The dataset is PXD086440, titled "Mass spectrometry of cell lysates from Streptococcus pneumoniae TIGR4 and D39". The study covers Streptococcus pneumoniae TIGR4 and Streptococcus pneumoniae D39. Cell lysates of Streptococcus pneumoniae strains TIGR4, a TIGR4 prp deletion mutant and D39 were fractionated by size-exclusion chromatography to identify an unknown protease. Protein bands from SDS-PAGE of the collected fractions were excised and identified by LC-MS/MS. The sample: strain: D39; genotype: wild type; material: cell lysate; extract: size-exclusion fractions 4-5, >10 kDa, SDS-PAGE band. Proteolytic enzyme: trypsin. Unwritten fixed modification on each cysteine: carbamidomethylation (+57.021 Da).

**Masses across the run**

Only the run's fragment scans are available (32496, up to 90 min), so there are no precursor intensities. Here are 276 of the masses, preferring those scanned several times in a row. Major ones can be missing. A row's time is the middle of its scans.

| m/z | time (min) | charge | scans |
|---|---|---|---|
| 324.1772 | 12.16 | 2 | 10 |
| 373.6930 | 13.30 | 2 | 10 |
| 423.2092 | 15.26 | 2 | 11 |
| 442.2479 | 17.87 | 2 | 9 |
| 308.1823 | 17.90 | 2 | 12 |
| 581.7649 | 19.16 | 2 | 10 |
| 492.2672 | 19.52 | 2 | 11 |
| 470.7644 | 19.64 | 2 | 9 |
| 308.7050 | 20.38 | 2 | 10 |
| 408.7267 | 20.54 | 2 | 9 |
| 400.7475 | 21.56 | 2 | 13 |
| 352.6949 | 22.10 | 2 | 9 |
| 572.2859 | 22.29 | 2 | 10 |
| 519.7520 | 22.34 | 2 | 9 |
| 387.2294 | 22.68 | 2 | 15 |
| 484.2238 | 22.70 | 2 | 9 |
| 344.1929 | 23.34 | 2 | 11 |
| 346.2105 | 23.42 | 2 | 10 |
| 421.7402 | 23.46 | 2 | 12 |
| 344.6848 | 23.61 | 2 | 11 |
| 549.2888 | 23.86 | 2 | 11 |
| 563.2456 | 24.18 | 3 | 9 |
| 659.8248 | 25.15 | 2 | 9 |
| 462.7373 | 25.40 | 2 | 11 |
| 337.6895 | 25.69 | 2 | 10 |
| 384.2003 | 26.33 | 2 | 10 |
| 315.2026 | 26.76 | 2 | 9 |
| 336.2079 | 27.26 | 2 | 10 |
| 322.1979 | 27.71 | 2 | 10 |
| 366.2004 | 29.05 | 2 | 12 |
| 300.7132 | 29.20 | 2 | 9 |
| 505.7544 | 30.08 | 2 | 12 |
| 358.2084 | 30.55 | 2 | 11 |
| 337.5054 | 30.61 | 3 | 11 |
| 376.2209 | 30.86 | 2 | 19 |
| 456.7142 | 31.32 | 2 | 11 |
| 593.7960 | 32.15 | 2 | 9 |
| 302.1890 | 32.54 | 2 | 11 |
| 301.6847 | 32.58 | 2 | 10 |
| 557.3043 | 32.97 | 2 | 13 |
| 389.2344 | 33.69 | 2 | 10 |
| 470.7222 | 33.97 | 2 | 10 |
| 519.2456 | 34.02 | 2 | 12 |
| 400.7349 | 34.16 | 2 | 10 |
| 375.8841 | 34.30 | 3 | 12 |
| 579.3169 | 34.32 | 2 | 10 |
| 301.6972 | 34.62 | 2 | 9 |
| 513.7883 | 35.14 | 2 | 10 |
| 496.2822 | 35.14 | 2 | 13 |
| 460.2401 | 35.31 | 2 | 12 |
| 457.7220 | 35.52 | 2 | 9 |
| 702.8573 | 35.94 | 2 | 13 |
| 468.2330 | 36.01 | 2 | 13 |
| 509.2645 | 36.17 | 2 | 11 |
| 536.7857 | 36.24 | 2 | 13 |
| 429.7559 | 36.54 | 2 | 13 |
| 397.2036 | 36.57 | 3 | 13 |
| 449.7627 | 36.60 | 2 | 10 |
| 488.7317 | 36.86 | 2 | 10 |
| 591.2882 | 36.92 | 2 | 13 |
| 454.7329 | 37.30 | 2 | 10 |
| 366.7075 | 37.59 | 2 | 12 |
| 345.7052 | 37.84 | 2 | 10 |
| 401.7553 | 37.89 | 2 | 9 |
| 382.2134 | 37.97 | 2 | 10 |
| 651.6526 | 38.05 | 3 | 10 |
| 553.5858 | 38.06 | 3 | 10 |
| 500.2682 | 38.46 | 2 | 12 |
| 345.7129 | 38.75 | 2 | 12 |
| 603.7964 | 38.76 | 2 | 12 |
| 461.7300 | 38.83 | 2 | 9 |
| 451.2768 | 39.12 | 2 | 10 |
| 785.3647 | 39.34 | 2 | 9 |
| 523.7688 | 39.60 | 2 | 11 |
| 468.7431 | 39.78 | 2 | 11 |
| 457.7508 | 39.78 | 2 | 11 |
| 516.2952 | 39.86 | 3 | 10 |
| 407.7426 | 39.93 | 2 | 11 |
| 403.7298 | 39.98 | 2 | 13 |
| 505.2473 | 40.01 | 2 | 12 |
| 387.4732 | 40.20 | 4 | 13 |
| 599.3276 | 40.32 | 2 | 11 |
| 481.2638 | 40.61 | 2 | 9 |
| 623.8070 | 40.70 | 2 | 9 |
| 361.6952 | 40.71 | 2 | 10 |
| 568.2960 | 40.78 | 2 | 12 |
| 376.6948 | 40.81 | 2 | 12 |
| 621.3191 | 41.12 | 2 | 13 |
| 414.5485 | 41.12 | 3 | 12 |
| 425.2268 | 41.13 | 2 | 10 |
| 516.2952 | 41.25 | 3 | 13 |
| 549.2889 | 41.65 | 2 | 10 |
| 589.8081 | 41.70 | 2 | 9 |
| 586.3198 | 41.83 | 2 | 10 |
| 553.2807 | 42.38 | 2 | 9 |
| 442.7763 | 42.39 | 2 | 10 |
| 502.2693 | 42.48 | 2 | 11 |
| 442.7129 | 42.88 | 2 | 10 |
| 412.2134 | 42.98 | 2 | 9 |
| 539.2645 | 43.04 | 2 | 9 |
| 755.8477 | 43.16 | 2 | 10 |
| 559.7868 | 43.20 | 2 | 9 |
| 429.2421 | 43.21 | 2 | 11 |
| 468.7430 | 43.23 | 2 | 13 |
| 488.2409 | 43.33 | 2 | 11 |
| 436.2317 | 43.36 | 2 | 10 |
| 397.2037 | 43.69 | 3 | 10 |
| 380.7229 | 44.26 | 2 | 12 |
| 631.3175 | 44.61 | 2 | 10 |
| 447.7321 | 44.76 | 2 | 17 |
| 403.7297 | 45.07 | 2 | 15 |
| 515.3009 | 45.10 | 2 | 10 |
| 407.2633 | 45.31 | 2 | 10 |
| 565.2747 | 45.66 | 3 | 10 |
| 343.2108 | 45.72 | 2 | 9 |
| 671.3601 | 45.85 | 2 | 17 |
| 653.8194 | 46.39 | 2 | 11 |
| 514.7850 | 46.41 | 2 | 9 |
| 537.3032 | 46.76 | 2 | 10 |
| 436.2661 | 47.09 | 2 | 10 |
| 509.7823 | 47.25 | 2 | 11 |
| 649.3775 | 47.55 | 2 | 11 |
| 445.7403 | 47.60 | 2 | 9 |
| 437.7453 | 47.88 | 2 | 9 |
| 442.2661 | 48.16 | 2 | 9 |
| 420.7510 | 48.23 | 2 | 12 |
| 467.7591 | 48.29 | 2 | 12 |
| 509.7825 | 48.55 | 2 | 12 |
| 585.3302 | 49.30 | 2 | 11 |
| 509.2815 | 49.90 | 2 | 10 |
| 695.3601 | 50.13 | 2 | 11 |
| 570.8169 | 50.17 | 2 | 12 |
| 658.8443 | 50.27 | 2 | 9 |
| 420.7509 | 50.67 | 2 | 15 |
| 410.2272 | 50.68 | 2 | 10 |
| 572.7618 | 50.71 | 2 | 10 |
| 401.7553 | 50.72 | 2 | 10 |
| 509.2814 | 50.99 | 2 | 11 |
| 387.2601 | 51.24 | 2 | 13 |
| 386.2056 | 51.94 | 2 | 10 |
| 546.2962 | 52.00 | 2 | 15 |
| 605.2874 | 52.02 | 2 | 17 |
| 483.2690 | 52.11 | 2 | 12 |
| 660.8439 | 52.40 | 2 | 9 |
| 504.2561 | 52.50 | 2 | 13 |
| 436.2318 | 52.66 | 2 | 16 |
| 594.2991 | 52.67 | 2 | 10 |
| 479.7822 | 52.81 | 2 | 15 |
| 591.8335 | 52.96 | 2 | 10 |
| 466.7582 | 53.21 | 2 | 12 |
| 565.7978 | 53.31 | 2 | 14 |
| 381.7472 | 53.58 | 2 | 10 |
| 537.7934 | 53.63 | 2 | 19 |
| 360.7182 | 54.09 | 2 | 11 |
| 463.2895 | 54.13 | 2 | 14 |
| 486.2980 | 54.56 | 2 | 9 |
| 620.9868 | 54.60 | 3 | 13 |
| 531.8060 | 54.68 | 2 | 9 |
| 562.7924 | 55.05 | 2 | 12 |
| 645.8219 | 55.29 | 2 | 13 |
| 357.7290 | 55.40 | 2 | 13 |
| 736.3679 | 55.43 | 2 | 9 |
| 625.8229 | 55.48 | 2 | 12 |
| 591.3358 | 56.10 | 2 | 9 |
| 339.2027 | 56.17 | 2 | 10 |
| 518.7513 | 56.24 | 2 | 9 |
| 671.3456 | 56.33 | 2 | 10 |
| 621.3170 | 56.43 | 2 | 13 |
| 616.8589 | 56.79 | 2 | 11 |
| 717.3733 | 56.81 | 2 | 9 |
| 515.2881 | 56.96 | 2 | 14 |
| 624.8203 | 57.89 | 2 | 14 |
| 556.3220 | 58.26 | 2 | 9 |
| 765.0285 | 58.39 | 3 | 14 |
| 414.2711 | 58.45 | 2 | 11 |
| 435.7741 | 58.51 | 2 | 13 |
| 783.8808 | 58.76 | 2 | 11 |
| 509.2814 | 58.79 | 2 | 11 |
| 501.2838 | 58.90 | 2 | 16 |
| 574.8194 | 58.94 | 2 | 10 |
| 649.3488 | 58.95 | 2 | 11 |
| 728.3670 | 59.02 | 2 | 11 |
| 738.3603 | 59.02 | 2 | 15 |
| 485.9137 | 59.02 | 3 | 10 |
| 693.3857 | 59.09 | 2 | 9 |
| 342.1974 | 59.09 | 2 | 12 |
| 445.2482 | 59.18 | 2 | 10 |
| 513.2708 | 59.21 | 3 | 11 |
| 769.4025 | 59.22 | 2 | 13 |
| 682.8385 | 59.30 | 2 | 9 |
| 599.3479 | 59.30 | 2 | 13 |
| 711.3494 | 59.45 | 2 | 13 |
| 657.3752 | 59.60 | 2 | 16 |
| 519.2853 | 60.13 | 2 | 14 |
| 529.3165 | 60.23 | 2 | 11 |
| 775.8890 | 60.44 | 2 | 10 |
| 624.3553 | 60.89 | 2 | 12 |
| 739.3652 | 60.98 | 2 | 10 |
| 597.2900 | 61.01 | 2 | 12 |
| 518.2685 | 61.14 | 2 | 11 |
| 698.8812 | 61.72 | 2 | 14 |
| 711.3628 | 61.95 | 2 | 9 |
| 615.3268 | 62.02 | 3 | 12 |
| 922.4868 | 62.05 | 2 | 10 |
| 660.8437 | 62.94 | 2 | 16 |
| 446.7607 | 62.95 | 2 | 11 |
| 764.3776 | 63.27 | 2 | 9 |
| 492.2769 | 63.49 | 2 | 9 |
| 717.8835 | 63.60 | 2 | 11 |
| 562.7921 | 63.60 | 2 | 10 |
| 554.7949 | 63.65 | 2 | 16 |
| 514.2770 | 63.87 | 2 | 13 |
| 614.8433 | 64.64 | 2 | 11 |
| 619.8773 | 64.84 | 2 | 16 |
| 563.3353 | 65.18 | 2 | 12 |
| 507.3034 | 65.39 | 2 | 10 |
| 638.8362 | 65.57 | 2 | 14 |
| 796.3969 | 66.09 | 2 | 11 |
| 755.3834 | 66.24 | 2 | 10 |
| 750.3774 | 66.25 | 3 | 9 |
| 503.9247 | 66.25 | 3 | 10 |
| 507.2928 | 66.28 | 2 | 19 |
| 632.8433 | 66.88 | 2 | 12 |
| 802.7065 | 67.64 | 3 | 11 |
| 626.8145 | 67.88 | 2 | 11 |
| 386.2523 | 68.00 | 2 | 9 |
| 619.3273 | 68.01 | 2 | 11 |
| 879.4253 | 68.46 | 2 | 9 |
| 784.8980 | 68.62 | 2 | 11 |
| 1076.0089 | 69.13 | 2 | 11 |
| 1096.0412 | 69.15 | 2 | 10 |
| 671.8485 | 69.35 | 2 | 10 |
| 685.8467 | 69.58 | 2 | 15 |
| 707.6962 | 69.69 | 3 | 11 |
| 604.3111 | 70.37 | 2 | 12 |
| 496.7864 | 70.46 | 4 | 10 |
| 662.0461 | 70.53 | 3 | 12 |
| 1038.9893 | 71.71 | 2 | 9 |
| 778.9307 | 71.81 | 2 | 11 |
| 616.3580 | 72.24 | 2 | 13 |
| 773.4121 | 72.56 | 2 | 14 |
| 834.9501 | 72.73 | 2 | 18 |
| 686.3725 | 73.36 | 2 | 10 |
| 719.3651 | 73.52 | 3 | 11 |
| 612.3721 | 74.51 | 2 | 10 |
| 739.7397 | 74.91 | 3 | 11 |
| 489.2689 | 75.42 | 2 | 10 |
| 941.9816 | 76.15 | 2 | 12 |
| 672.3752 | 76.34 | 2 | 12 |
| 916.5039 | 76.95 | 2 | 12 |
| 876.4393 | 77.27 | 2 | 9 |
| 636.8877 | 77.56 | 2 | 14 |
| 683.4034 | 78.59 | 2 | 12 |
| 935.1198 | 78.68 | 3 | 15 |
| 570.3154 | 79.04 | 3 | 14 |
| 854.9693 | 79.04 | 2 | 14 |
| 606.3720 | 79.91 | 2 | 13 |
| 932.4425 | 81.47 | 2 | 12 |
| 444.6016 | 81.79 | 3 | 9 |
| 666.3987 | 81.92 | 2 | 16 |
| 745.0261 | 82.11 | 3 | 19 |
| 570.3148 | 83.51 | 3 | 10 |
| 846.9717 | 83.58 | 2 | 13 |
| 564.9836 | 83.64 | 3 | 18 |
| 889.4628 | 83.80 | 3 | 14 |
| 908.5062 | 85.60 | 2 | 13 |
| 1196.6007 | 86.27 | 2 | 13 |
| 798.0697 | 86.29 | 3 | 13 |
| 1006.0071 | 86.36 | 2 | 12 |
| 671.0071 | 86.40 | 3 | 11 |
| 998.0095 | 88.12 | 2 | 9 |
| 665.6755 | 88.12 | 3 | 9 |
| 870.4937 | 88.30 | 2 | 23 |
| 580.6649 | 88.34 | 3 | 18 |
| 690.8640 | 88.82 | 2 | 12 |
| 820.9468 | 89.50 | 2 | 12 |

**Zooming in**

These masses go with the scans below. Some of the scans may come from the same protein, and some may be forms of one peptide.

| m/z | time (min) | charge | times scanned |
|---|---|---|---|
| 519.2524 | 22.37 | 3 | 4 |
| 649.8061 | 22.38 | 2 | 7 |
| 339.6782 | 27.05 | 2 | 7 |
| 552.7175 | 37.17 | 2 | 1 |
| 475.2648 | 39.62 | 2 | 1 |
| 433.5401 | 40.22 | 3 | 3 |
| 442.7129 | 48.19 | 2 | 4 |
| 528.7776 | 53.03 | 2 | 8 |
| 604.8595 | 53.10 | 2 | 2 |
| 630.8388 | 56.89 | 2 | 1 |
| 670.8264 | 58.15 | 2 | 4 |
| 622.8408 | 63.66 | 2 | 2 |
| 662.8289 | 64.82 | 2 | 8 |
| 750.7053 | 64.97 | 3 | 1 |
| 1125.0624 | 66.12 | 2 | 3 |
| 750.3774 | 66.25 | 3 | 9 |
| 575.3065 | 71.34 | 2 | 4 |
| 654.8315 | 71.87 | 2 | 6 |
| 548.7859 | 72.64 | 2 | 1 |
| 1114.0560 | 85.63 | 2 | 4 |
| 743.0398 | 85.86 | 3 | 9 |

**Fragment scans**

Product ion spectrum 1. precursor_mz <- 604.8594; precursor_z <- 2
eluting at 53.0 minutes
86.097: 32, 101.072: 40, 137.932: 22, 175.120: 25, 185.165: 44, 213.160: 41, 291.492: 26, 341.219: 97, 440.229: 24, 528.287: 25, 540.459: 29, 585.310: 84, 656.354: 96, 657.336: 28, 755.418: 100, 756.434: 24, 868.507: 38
Proposed peptide: IVQIVAGAPNAR (firm)
Source protein: tRNA-binding domain-containing protein (SPD_1713, A0A0H2ZLZ0)
Marked peaks: 86.097: L/I immonium, 101.072: Q immonium, 175.120: y1, 185.165: a2, 213.160: b2, 341.219: b3, 440.229: y4-NH3, 528.287: y5, 585.310: y6, 656.354: y7, 755.418: y8, 868.507: y9

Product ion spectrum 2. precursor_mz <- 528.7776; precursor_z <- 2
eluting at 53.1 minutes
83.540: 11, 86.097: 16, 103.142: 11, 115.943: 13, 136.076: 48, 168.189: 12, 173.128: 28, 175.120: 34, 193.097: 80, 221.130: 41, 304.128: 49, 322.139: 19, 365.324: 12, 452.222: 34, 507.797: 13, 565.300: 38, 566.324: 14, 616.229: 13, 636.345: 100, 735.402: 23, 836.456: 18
Proposed peptide: GYTVAIYNR (firm)
Source protein: 6-phosphogluconate dehydrogenase, decarboxylating (gnd, A0A0H2ZLA5)
Marked peaks: 86.097: L/I immonium, 136.076: Y immonium, 175.120: y1, 193.097: a2, 304.128: b3-H2O, 322.139: b3, 452.222: y3, 565.300: y4, 636.345: y5, 735.402: y6, 836.456: y7

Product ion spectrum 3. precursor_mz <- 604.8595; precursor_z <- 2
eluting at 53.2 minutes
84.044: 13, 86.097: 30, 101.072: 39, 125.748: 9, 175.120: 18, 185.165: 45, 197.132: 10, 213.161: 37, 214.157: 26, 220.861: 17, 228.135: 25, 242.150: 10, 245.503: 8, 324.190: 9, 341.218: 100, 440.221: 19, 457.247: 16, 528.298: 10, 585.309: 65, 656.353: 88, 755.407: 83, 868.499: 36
The same precursor as scan 1 and at about the same time. Recurring here: scan 1's b2, b3, y1, y5, y6, y7, y8 and y9.
Proposed peptide: IVQIVAGAPNAR (firm)
Source protein: tRNA-binding domain-containing protein (SPD_1713, A0A0H2ZLZ0)
Marked peaks: 84.044: Q-NH3 immonium, 86.097: L/I immonium, 101.072: Q immonium, 175.120: y1, 185.165: a2, 213.161: b2, 214.157: int(QI-CO), 228.135: int(VQ), 242.150: int(QI), 324.190: b3-NH3, 341.218: b3, 440.221: y4-NH3, 457.247: y4, 528.298: y5, 585.309: y6, 656.353: y7, 755.407: y8, 868.499: y9

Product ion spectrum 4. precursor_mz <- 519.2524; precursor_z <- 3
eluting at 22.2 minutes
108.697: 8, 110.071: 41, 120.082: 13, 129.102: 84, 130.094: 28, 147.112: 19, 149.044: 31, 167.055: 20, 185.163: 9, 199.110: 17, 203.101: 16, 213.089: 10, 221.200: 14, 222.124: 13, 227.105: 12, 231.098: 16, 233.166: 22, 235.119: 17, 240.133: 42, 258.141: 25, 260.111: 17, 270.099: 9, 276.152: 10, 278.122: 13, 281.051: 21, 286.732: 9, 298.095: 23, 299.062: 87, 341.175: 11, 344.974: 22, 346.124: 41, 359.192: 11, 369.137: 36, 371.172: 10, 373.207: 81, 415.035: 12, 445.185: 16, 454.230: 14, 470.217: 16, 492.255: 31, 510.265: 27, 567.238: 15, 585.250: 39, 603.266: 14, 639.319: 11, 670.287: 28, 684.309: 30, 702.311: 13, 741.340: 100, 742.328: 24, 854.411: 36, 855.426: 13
Proposed peptide: EKTEDVIACHPEK (firm)
Source protein: 6-phosphogluconate dehydrogenase, decarboxylating (gnd, A0A0H2ZLA5)
Marked peaks: 110.071: H immonium, 129.102: y1-H2O, 147.112: y1, 203.101: int(TE-CO), 231.098: int(TE), 235.119: int(HP), 240.133: b2-H2O, 258.141: b2, 270.099: int(CH-CO), 276.152: y2, 298.095: int(CH), 341.175: b3-H2O, 346.124: int(TED), 359.192: b3, 371.172: y6^2, 373.207: y3, 470.217: b4-H2O, 492.255: y4-H2O, 510.265: y4, 585.250: b5-H2O, 603.266: b5, 670.287: y5, 684.309: b6-H2O, 741.340: y6, 854.411: y7

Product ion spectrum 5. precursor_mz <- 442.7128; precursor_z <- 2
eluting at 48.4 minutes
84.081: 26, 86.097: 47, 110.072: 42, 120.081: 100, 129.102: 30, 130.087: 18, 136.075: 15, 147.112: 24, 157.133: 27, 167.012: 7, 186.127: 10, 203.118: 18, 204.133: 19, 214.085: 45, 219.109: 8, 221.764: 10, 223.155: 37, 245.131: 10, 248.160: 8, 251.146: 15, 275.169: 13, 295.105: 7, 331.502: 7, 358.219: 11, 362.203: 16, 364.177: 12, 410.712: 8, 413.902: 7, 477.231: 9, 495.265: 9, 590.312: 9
Proposed peptide: FM(ox)LDNTK (good)
Source protein: Elongation factor Ts (tsf, Q04HW4)
Marked peaks: 84.081: K-NH3 immonium, 86.097: L/I immonium, 120.081: F immonium, 129.102: y1-H2O, 130.087: y1-NH3, 147.112: y1, 248.160: y2, 362.203: y3, 410.712: prec-CH4SO^2, 477.231: y4, 590.312: y5

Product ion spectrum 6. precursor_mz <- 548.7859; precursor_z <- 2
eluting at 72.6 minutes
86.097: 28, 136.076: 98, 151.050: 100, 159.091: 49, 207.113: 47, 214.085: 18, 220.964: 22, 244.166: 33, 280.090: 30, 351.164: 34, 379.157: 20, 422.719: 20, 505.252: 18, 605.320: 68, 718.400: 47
Proposed peptide: NTYLKSDQK (good)
Source protein: DNA replication and repair protein RecF (recF, A0A0U0JES4)
Marked peaks: 86.097: L/I immonium, 136.076: Y immonium, 351.164: a3, 379.157: b3, 605.320: y5, 718.400: y6

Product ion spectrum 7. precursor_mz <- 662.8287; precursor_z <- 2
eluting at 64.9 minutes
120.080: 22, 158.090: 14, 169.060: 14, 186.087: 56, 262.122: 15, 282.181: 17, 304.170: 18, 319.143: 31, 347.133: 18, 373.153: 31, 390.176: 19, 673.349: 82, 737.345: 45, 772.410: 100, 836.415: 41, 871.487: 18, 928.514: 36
Proposed peptide: ANFGVVGM(ox)AVMGR (tentative); or ANFGVVGMAVM(ox)GR (tentative)
Too few site-determining ions to place the modification firmly.
Source protein: 6-phosphogluconate dehydrogenase, decarboxylating (gnd, A0A0H2ZLA5)
Marked peaks (best match): 120.080: F immonium, 158.090: a2, 169.060: b2-NH3, 186.087: b2, 319.143: int(NFG), 373.153: b4-NH3, 390.176: b4, 673.349: y7-CH4SO, 737.345: y7, 772.410: y8-CH4SO, 836.415: y8, 871.487: y9-CH4SO

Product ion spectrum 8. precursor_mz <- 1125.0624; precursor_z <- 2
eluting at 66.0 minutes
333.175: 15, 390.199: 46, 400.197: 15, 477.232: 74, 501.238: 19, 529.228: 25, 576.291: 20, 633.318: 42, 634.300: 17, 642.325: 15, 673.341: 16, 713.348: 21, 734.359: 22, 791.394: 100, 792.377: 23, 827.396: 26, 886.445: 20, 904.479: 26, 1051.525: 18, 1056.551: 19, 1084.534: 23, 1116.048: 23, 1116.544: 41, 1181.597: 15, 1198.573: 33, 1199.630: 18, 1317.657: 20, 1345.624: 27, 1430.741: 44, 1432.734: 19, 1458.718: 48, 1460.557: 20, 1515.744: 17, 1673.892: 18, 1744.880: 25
Proposed peptide: RNEELANSGINFIGTGVSGGEK (firm)
Source protein: 6-phosphogluconate dehydrogenase, decarboxylating (gnd, A0A0H2ZLA5)
Marked peaks: 333.175: y3, 390.199: y4, 400.197: b3, 477.232: y5, 501.238: a4, 529.228: b4, 576.291: y6, 633.318: y7, 642.325: b5, 673.341: b12^2, 713.348: b6, 734.359: y8, 791.394: y9, 827.396: b7, 886.445: y10-H2O, 904.479: y10, 1051.525: y11, 1084.534: b10, 1116.048: prec-H2O^2, 1116.544: prec-NH3^2, 1198.573: b11, 1317.657: y14-H2O, 1345.624: b12, 1458.718: b13, 1515.744: b14

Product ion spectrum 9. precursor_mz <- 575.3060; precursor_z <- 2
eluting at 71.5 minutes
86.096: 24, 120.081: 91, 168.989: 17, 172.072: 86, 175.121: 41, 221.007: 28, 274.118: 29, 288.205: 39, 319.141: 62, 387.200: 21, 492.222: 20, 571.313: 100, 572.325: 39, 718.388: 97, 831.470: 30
Proposed peptide: GNFIFPGELR (firm)
Source protein: tRNA-binding domain-containing protein (SPD_1713, A0A0H2ZLZ0)
Marked peaks: 86.096: L/I immonium, 120.081: F immonium, 172.072: b2, 175.121: y1, 288.205: y2, 319.141: b3, 571.313: y5, 718.388: y6, 831.470: y7

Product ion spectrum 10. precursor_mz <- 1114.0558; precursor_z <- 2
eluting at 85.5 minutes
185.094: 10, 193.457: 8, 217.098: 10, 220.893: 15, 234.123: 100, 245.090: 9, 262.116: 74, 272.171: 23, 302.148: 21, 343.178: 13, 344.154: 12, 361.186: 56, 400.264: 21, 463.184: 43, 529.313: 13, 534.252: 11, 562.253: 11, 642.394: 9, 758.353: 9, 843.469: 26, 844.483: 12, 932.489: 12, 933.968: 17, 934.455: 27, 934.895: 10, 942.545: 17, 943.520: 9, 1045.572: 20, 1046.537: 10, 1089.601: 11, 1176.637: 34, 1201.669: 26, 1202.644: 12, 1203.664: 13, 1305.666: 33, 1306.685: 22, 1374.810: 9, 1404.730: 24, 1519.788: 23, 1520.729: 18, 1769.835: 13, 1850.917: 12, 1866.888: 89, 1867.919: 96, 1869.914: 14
Proposed peptide: NFVPSYDVESFVNSIEKPR (firm)
Source protein: 6-phosphogluconate dehydrogenase, decarboxylating (gnd, A0A0H2ZLA5)
Marked peaks: 234.123: a2, 245.090: b2-NH3, 262.116: b2, 272.171: y2, 343.178: b3-H2O, 361.186: b3, 400.264: y3, 463.184: int(PSYD), 529.313: y4, 562.253: int(PSYDV), 642.394: y5, 843.469: y7, 933.968: y16^2, 942.545: y8, 1089.601: y9, 1176.637: y10, 1305.666: y11, 1404.730: y12, 1519.788: y13, 1866.888: y16

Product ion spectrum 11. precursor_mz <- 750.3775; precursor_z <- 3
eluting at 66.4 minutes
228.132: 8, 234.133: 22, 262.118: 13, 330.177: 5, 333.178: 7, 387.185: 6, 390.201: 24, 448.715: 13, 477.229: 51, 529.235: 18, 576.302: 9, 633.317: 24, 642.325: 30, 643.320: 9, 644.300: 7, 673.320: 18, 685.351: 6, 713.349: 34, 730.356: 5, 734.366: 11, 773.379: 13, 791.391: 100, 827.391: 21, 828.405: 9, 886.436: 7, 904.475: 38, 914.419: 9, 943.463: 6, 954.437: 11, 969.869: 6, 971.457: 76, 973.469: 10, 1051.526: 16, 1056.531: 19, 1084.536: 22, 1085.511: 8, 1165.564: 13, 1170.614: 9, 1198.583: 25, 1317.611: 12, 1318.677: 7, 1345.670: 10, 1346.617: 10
The same neutral mass as scan 8, at another charge and at about the same time. The peaks in common include scan 8's y4, y5, y6, y7, y8, y9, y10 and y11.
Proposed peptide: RNEELANSGINFIGTGVSGGEK (firm)
Source protein: 6-phosphogluconate dehydrogenase, decarboxylating (gnd, A0A0H2ZLA5)
Marked peaks: 228.132: int(IN), 262.118: int(NF), 333.178: y3, 390.201: y4, 448.715: b8-H2O^2, 477.229: y5, 529.235: b4, 576.302: y6, 633.317: y7, 642.325: b5, 673.320: b12^2, 713.349: b6, 734.366: y8, 773.379: y9-H2O, 791.391: y9, 827.391: b7, 828.405: b16-H2O^2, 886.436: a8, 904.475: y10, 914.419: b8, 943.463: a9, 954.437: b9-NH3, 971.457: b9, 1051.526: y11, 1084.536: b10, 1165.564: y12, 1198.583: b11, 1318.677: y14-NH3, 1345.670: b12

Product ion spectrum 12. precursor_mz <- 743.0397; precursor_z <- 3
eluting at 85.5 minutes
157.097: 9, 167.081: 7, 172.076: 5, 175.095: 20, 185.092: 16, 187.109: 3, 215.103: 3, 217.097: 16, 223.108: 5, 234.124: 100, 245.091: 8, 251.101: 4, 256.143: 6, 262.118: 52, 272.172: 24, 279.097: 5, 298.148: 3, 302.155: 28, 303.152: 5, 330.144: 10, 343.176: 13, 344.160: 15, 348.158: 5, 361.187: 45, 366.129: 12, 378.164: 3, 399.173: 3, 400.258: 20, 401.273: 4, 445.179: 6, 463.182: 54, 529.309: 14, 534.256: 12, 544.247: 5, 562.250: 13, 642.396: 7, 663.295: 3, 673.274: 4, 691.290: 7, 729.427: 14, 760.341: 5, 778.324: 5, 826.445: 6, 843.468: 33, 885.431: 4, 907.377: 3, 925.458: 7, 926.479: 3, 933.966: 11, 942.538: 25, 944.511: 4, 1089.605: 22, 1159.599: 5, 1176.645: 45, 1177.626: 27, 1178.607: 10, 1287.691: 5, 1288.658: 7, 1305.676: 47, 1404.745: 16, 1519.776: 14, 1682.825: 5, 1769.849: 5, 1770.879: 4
The same neutral mass as scan 10, at another charge and at about the same time. Shared peaks include that scan's y7, y8, y9, y10, y11, y12, y13 and y16^2.
Proposed peptide: NFVPSYDVESFVNSIEKPR (firm)
Source protein: 6-phosphogluconate dehydrogenase, decarboxylating (gnd, A0A0H2ZLA5)
Marked peaks: 157.097: int(PS-CO), 167.081: int(PS-H2O), 185.092: int(PS), 187.109: int(DV-CO), 215.103: int(DV), 223.108: int(SY-CO), 234.124: a2, 245.091: b2-NH3, 251.101: int(SY), 262.118: b2, 272.172: y2, 279.097: int(YD), 330.144: int(PSY-H2O), 343.176: b3-H2O, 344.160: b3-NH3, 348.158: int(PSY), 361.187: b3, 366.129: int(SYD), 378.164: int(YDV), 463.182: int(PSYD), 529.309: y4, 562.250: int(PSYDV), 642.396: y5, 691.290: int(PSYDVE), 729.427: y6, 826.445: y7-NH3, 843.468: y7, 885.431: y15^2, 925.458: y16-NH3^2, 933.966: y16^2, 942.538: y8, 1089.605: y9, 1159.599: y10-NH3, 1176.645: y10, 1288.658: y11-NH3, 1305.676: y11, 1404.745: y12, 1519.776: y13, 1682.825: y14

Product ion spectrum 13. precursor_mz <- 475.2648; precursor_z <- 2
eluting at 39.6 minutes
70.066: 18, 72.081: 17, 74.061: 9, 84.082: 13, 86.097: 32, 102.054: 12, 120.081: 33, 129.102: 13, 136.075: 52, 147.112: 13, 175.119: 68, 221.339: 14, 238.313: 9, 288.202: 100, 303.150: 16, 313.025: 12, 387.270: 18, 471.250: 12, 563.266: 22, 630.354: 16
Proposed peptide: YRQDLVR (fair)
Source protein: Homoserine kinase (thrB, Q04JY7), if the peptide is right
Marked peaks: 72.081: V immonium, 86.097: L/I immonium, 136.075: Y immonium, 175.119: y1, 303.150: b2-NH3, 387.270: y3, 563.266: b4, 630.354: y5

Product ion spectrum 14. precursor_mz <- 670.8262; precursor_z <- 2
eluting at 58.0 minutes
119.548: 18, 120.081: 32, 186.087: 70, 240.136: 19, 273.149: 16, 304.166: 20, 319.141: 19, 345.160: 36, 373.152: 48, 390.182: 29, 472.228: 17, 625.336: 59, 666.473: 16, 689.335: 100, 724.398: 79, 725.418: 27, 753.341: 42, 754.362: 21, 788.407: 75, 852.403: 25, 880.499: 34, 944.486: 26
Proposed peptide: ANFGVVGM(ox)AVM(ox)GR (good)
Source protein: 6-phosphogluconate dehydrogenase, decarboxylating (gnd, A0A0H2ZLA5)
Marked peaks: 120.081: F immonium, 186.087: b2, 304.166: int(FGV), 319.141: int(NFG), 373.152: b4-NH3, 390.182: b4, 472.228: b5-NH3, 753.341: y7, 788.407: y8-CH4SO, 852.403: y8

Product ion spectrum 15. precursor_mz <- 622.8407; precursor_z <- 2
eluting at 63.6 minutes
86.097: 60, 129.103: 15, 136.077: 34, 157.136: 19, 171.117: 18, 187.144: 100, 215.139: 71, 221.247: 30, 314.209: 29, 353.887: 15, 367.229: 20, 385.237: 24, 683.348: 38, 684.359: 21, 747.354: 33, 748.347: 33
Proposed peptide: TIVALPGAMM(ox)PK (tentative); or TIVALPGAM(ox)MPK (tentative)
Too few site-determining ions to place the modification firmly.
Source protein: tRNA-binding domain-containing protein (SPD_1713, A0A0H2ZLZ0)
Marked peaks (best match): 86.097: L/I immonium, 129.103: y1-H2O, 187.144: a2, 215.139: b2, 314.209: b3, 367.229: b4-H2O, 385.237: b4, 747.354: y7

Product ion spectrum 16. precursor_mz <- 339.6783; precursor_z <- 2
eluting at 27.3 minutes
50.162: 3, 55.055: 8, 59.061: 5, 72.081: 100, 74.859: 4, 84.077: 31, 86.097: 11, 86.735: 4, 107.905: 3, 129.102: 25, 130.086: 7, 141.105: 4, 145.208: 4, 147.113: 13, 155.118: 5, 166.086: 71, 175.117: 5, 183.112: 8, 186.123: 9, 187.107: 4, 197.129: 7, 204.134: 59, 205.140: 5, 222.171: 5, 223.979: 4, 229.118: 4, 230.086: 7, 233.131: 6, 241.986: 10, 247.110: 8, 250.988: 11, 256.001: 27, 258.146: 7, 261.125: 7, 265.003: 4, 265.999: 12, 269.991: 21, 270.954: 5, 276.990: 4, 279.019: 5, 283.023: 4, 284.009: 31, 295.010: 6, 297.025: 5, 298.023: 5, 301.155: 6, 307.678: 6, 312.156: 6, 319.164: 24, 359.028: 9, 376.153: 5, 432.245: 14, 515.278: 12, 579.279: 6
Proposed peptide: unassigned

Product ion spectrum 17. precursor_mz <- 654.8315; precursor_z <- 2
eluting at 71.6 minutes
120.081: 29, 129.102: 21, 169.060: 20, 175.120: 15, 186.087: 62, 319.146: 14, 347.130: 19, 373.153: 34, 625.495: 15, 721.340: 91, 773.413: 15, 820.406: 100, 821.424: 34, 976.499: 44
Relative to scan 14, this peptide measures about 31.99 Da lighter. Shared peaks include that scan's b2. Shifted by that mass: that scan's y7 to 721.340, y8 to 820.406.
Proposed peptide: ANFGVVGMAVMGR (good)
Source protein: 6-phosphogluconate dehydrogenase, decarboxylating (gnd, A0A0H2ZLA5)
Marked peaks: 120.081: F immonium, 169.060: b2-NH3, 175.120: y1, 186.087: b2, 373.153: b4-NH3, 721.340: y7, 820.406: y8, 976.499: y10

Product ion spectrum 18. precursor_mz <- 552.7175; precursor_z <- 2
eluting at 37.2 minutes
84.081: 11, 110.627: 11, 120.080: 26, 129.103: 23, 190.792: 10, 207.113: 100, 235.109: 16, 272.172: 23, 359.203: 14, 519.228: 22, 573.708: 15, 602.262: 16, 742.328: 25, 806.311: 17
Proposed peptide: SFGM(ox)M(ox)CSPR (firm)
Source protein: tRNA-binding domain-containing protein (SPD_1713, A0A0H2ZLZ0)
Marked peaks: 120.080: F immonium, 207.113: a2, 235.109: b2, 272.172: y2, 359.203: y3, 519.228: y4

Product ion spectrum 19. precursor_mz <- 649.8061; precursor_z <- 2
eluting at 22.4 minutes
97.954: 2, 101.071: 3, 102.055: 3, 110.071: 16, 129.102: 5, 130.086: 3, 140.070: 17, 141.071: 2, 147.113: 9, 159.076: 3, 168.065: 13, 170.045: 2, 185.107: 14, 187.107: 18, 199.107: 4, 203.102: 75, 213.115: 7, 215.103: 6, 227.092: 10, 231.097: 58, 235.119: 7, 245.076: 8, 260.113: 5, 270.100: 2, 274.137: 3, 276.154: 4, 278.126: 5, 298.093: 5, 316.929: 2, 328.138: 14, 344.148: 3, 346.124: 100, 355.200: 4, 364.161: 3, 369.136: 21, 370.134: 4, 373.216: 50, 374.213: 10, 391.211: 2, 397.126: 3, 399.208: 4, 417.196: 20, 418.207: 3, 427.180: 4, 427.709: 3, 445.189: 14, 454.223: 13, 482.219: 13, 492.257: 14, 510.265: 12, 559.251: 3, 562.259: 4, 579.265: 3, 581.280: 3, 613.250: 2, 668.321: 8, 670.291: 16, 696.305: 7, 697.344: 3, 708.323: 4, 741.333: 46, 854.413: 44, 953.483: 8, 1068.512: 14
Relative to scan 4, the neutral mass is about 257.14 Da lighter. The peaks in common include that scan's y1, y2, y4, y5, y6 and y7. Shifted by that mass: that scan's b5 to 346.124 (b3 here).
Proposed peptide: TEDVIACHPEK (firm)
Source protein: 6-phosphogluconate dehydrogenase, decarboxylating (gnd, A0A0H2ZLA5)
Marked peaks: 102.055: E immonium, 110.071: H immonium, 129.102: y1-H2O, 130.086: y1-NH3, 147.113: y1, 187.107: int(DV-CO), 203.102: a2, 215.103: int(DV), 231.097: b2, 235.119: int(HP), 245.076: int(ED), 270.100: int(CH-CO), 276.154: y2, 298.093: int(CH), 346.124: b3, 355.200: y3-H2O, 364.161: int(HPE), 417.196: a4, 427.180: b4-H2O, 427.709: y7^2, 445.189: b4, 482.219: int(IACH), 492.257: y4-H2O, 510.265: y4, 670.291: y5, 741.333: y6, 854.413: y7, 953.483: y8, 1068.512: y9

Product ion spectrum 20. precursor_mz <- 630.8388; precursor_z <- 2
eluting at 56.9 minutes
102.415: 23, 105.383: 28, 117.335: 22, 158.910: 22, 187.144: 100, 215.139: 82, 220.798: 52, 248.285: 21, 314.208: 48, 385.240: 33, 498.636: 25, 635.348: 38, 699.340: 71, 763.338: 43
Proposed peptide: TIVALPGAM(ox)M(ox)PK (good)
Source protein: tRNA-binding domain-containing protein (SPD_1713, A0A0H2ZLZ0)
Marked peaks: 187.144: a2, 215.139: b2, 314.208: b3, 385.240: b4, 763.338: y7

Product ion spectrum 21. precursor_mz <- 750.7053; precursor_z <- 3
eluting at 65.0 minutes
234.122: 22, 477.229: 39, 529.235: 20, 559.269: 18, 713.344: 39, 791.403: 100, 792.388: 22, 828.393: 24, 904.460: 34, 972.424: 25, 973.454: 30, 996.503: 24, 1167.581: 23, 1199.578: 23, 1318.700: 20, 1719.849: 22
Relative to scan 11, this peptide measures about 0.98 Da heavier. Shared peaks include that scan's b4, b6, y5, y9 and y10. Shifted by that mass: scan 11's b7 to 828.393, b9 to 972.424, b11 to 1199.578.
Proposed peptide: RNEELAN(deam)SGINFIGTGVSGGEK (good)
Source protein: 6-phosphogluconate dehydrogenase, decarboxylating (gnd, A0A0H2ZLA5)
Marked peaks: 477.229: y5, 529.235: b4, 559.269: y6-NH3, 713.344: b6, 791.403: y9, 828.393: b7, 904.460: y10, 972.424: b9, 1199.578: b11

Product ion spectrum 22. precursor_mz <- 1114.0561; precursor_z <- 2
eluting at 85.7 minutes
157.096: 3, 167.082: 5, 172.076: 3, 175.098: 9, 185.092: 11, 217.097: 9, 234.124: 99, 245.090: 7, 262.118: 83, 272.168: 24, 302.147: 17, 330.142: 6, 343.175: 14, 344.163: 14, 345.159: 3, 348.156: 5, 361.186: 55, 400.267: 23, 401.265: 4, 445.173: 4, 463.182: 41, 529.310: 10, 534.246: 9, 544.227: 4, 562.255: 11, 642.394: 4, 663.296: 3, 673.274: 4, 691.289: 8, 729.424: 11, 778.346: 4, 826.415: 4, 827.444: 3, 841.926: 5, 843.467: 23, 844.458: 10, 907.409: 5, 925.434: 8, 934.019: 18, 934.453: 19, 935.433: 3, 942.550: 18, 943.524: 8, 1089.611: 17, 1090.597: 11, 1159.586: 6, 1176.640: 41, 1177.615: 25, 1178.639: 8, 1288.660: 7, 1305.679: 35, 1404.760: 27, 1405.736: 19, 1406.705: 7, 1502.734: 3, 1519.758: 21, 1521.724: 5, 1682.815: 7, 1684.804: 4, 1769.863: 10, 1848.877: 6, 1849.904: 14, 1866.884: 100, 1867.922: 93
The same neutral mass as scan 12, in a different charge state and at about the same time. Recurring here: that scan's y7, y8, y9, y10, y11, y12, y13 and y14.
Proposed peptide: NFVPSYDVESFVNSIEKPR (firm)
Source protein: 6-phosphogluconate dehydrogenase, decarboxylating (gnd, A0A0H2ZLA5)
Marked peaks: 157.096: int(PS-CO), 167.082: int(PS-H2O), 185.092: int(PS), 234.124: a2, 245.090: b2-NH3, 262.118: b2, 272.168: y2, 343.175: b3-H2O, 344.163: b3-NH3, 348.156: int(PSY), 361.186: b3, 400.267: y3, 463.182: int(PSYD), 529.310: y4, 642.394: y5, 691.289: int(PSYDVE), 729.424: y6, 841.926: y14^2, 843.467: y7, 925.434: y16-NH3^2, 942.550: y8, 1089.611: y9, 1176.640: y10, 1288.660: y11-NH3, 1305.679: y11, 1404.760: y12, 1502.734: y13-NH3, 1519.758: y13, 1682.815: y14, 1769.863: y15, 1848.877: y16-H2O, 1849.904: y16-NH3

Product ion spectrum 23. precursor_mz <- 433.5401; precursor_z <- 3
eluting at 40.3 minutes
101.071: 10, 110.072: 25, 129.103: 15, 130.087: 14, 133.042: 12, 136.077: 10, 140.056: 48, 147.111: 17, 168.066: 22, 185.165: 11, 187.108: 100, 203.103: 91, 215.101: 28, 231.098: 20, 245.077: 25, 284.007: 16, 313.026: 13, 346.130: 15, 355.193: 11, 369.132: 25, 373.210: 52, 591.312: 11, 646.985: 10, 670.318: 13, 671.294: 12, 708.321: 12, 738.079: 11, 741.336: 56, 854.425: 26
Same neutral mass as scan 19, in a different charge state, but 18 min later. Shared peaks include that scan's b2, b3, y1, y6 and y7.
Proposed peptide: TEDVIACHPEK (firm)
Source protein: 6-phosphogluconate dehydrogenase, decarboxylating (gnd, A0A0H2ZLA5)
Marked peaks: 110.072: H immonium, 129.103: y1-H2O, 130.087: y1-NH3, 133.042: C(cam) immonium, 147.111: y1, 187.108: y3^2, 203.103: a2, 215.101: int(DV), 231.098: b2, 245.077: int(ED), 346.130: b3, 355.193: y3-H2O, 369.132: int(ACH), 373.210: y3, 741.336: y6, 854.425: y7

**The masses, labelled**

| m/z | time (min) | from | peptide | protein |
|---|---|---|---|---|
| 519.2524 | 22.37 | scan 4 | EKTEDVIACHPEK | gnd |
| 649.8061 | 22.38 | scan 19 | TEDVIACHPEK | gnd |
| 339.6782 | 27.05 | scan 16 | unknown | - |
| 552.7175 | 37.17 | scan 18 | SFGM(ox)M(ox)CSPR | tRNA-binding domain-containing protein (A0A0H2ZLZ0) |
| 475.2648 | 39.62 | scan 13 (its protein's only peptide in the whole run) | YRQDLVR (uncertain) | thrB, if the peptide is right (rests on one peptide) |
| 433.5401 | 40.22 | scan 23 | TEDVIACHPEK | gnd |
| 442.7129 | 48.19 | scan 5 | FM(ox)LDNTK | tsf |
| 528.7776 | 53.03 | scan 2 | GYTVAIYNR | gnd |
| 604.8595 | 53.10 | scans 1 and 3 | IVQIVAGAPNAR | tRNA-binding domain-containing protein (A0A0H2ZLZ0) |
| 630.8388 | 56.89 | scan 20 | TIVALPGAM(ox)M(ox)PK | tRNA-binding domain-containing protein (A0A0H2ZLZ0) |
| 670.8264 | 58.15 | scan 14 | ANFGVVGM(ox)AVM(ox)GR | gnd |
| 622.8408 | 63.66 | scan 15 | TIVALPGAMM(ox)PK (site uncertain) | tRNA-binding domain-containing protein (A0A0H2ZLZ0) |
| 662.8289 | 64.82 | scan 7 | ANFGVVGM(ox)AVMGR (site uncertain) | gnd |
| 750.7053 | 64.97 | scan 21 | RNEELAN(deam)SGINFIGTGVSGGEK | gnd |
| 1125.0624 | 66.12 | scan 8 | RNEELANSGINFIGTGVSGGEK | gnd |
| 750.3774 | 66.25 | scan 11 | RNEELANSGINFIGTGVSGGEK | gnd |
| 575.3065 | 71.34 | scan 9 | GNFIFPGELR | tRNA-binding domain-containing protein (A0A0H2ZLZ0) |
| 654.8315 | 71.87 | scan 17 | ANFGVVGMAVMGR | gnd |
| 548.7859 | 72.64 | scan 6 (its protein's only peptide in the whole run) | NTYLKSDQK | recF (rests on one peptide) |
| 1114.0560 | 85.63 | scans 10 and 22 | NFVPSYDVESFVNSIEKPR | gnd |
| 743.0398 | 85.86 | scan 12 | NFVPSYDVESFVNSIEKPR | gnd |

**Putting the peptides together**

- Scans 1, 3, 9, 15, 18 and 20: 4 peptides of tRNA-binding domain-containing protein (SPD_1713, A0A0H2ZLZ0). These scans cover residues 125-136, 141-162 and 166-174 of its 208 residues.
- Scans 2, 4, 7, 8, 10, 11, 12, 14, 17, 19, 21, 22 and 23: 6 peptides of 6-phosphogluconate dehydrogenase, decarboxylating (gnd, A0A0H2ZLA5). These scans cover residues 4-16, 26-34, 37-68 and 111-132 of its 474 residues.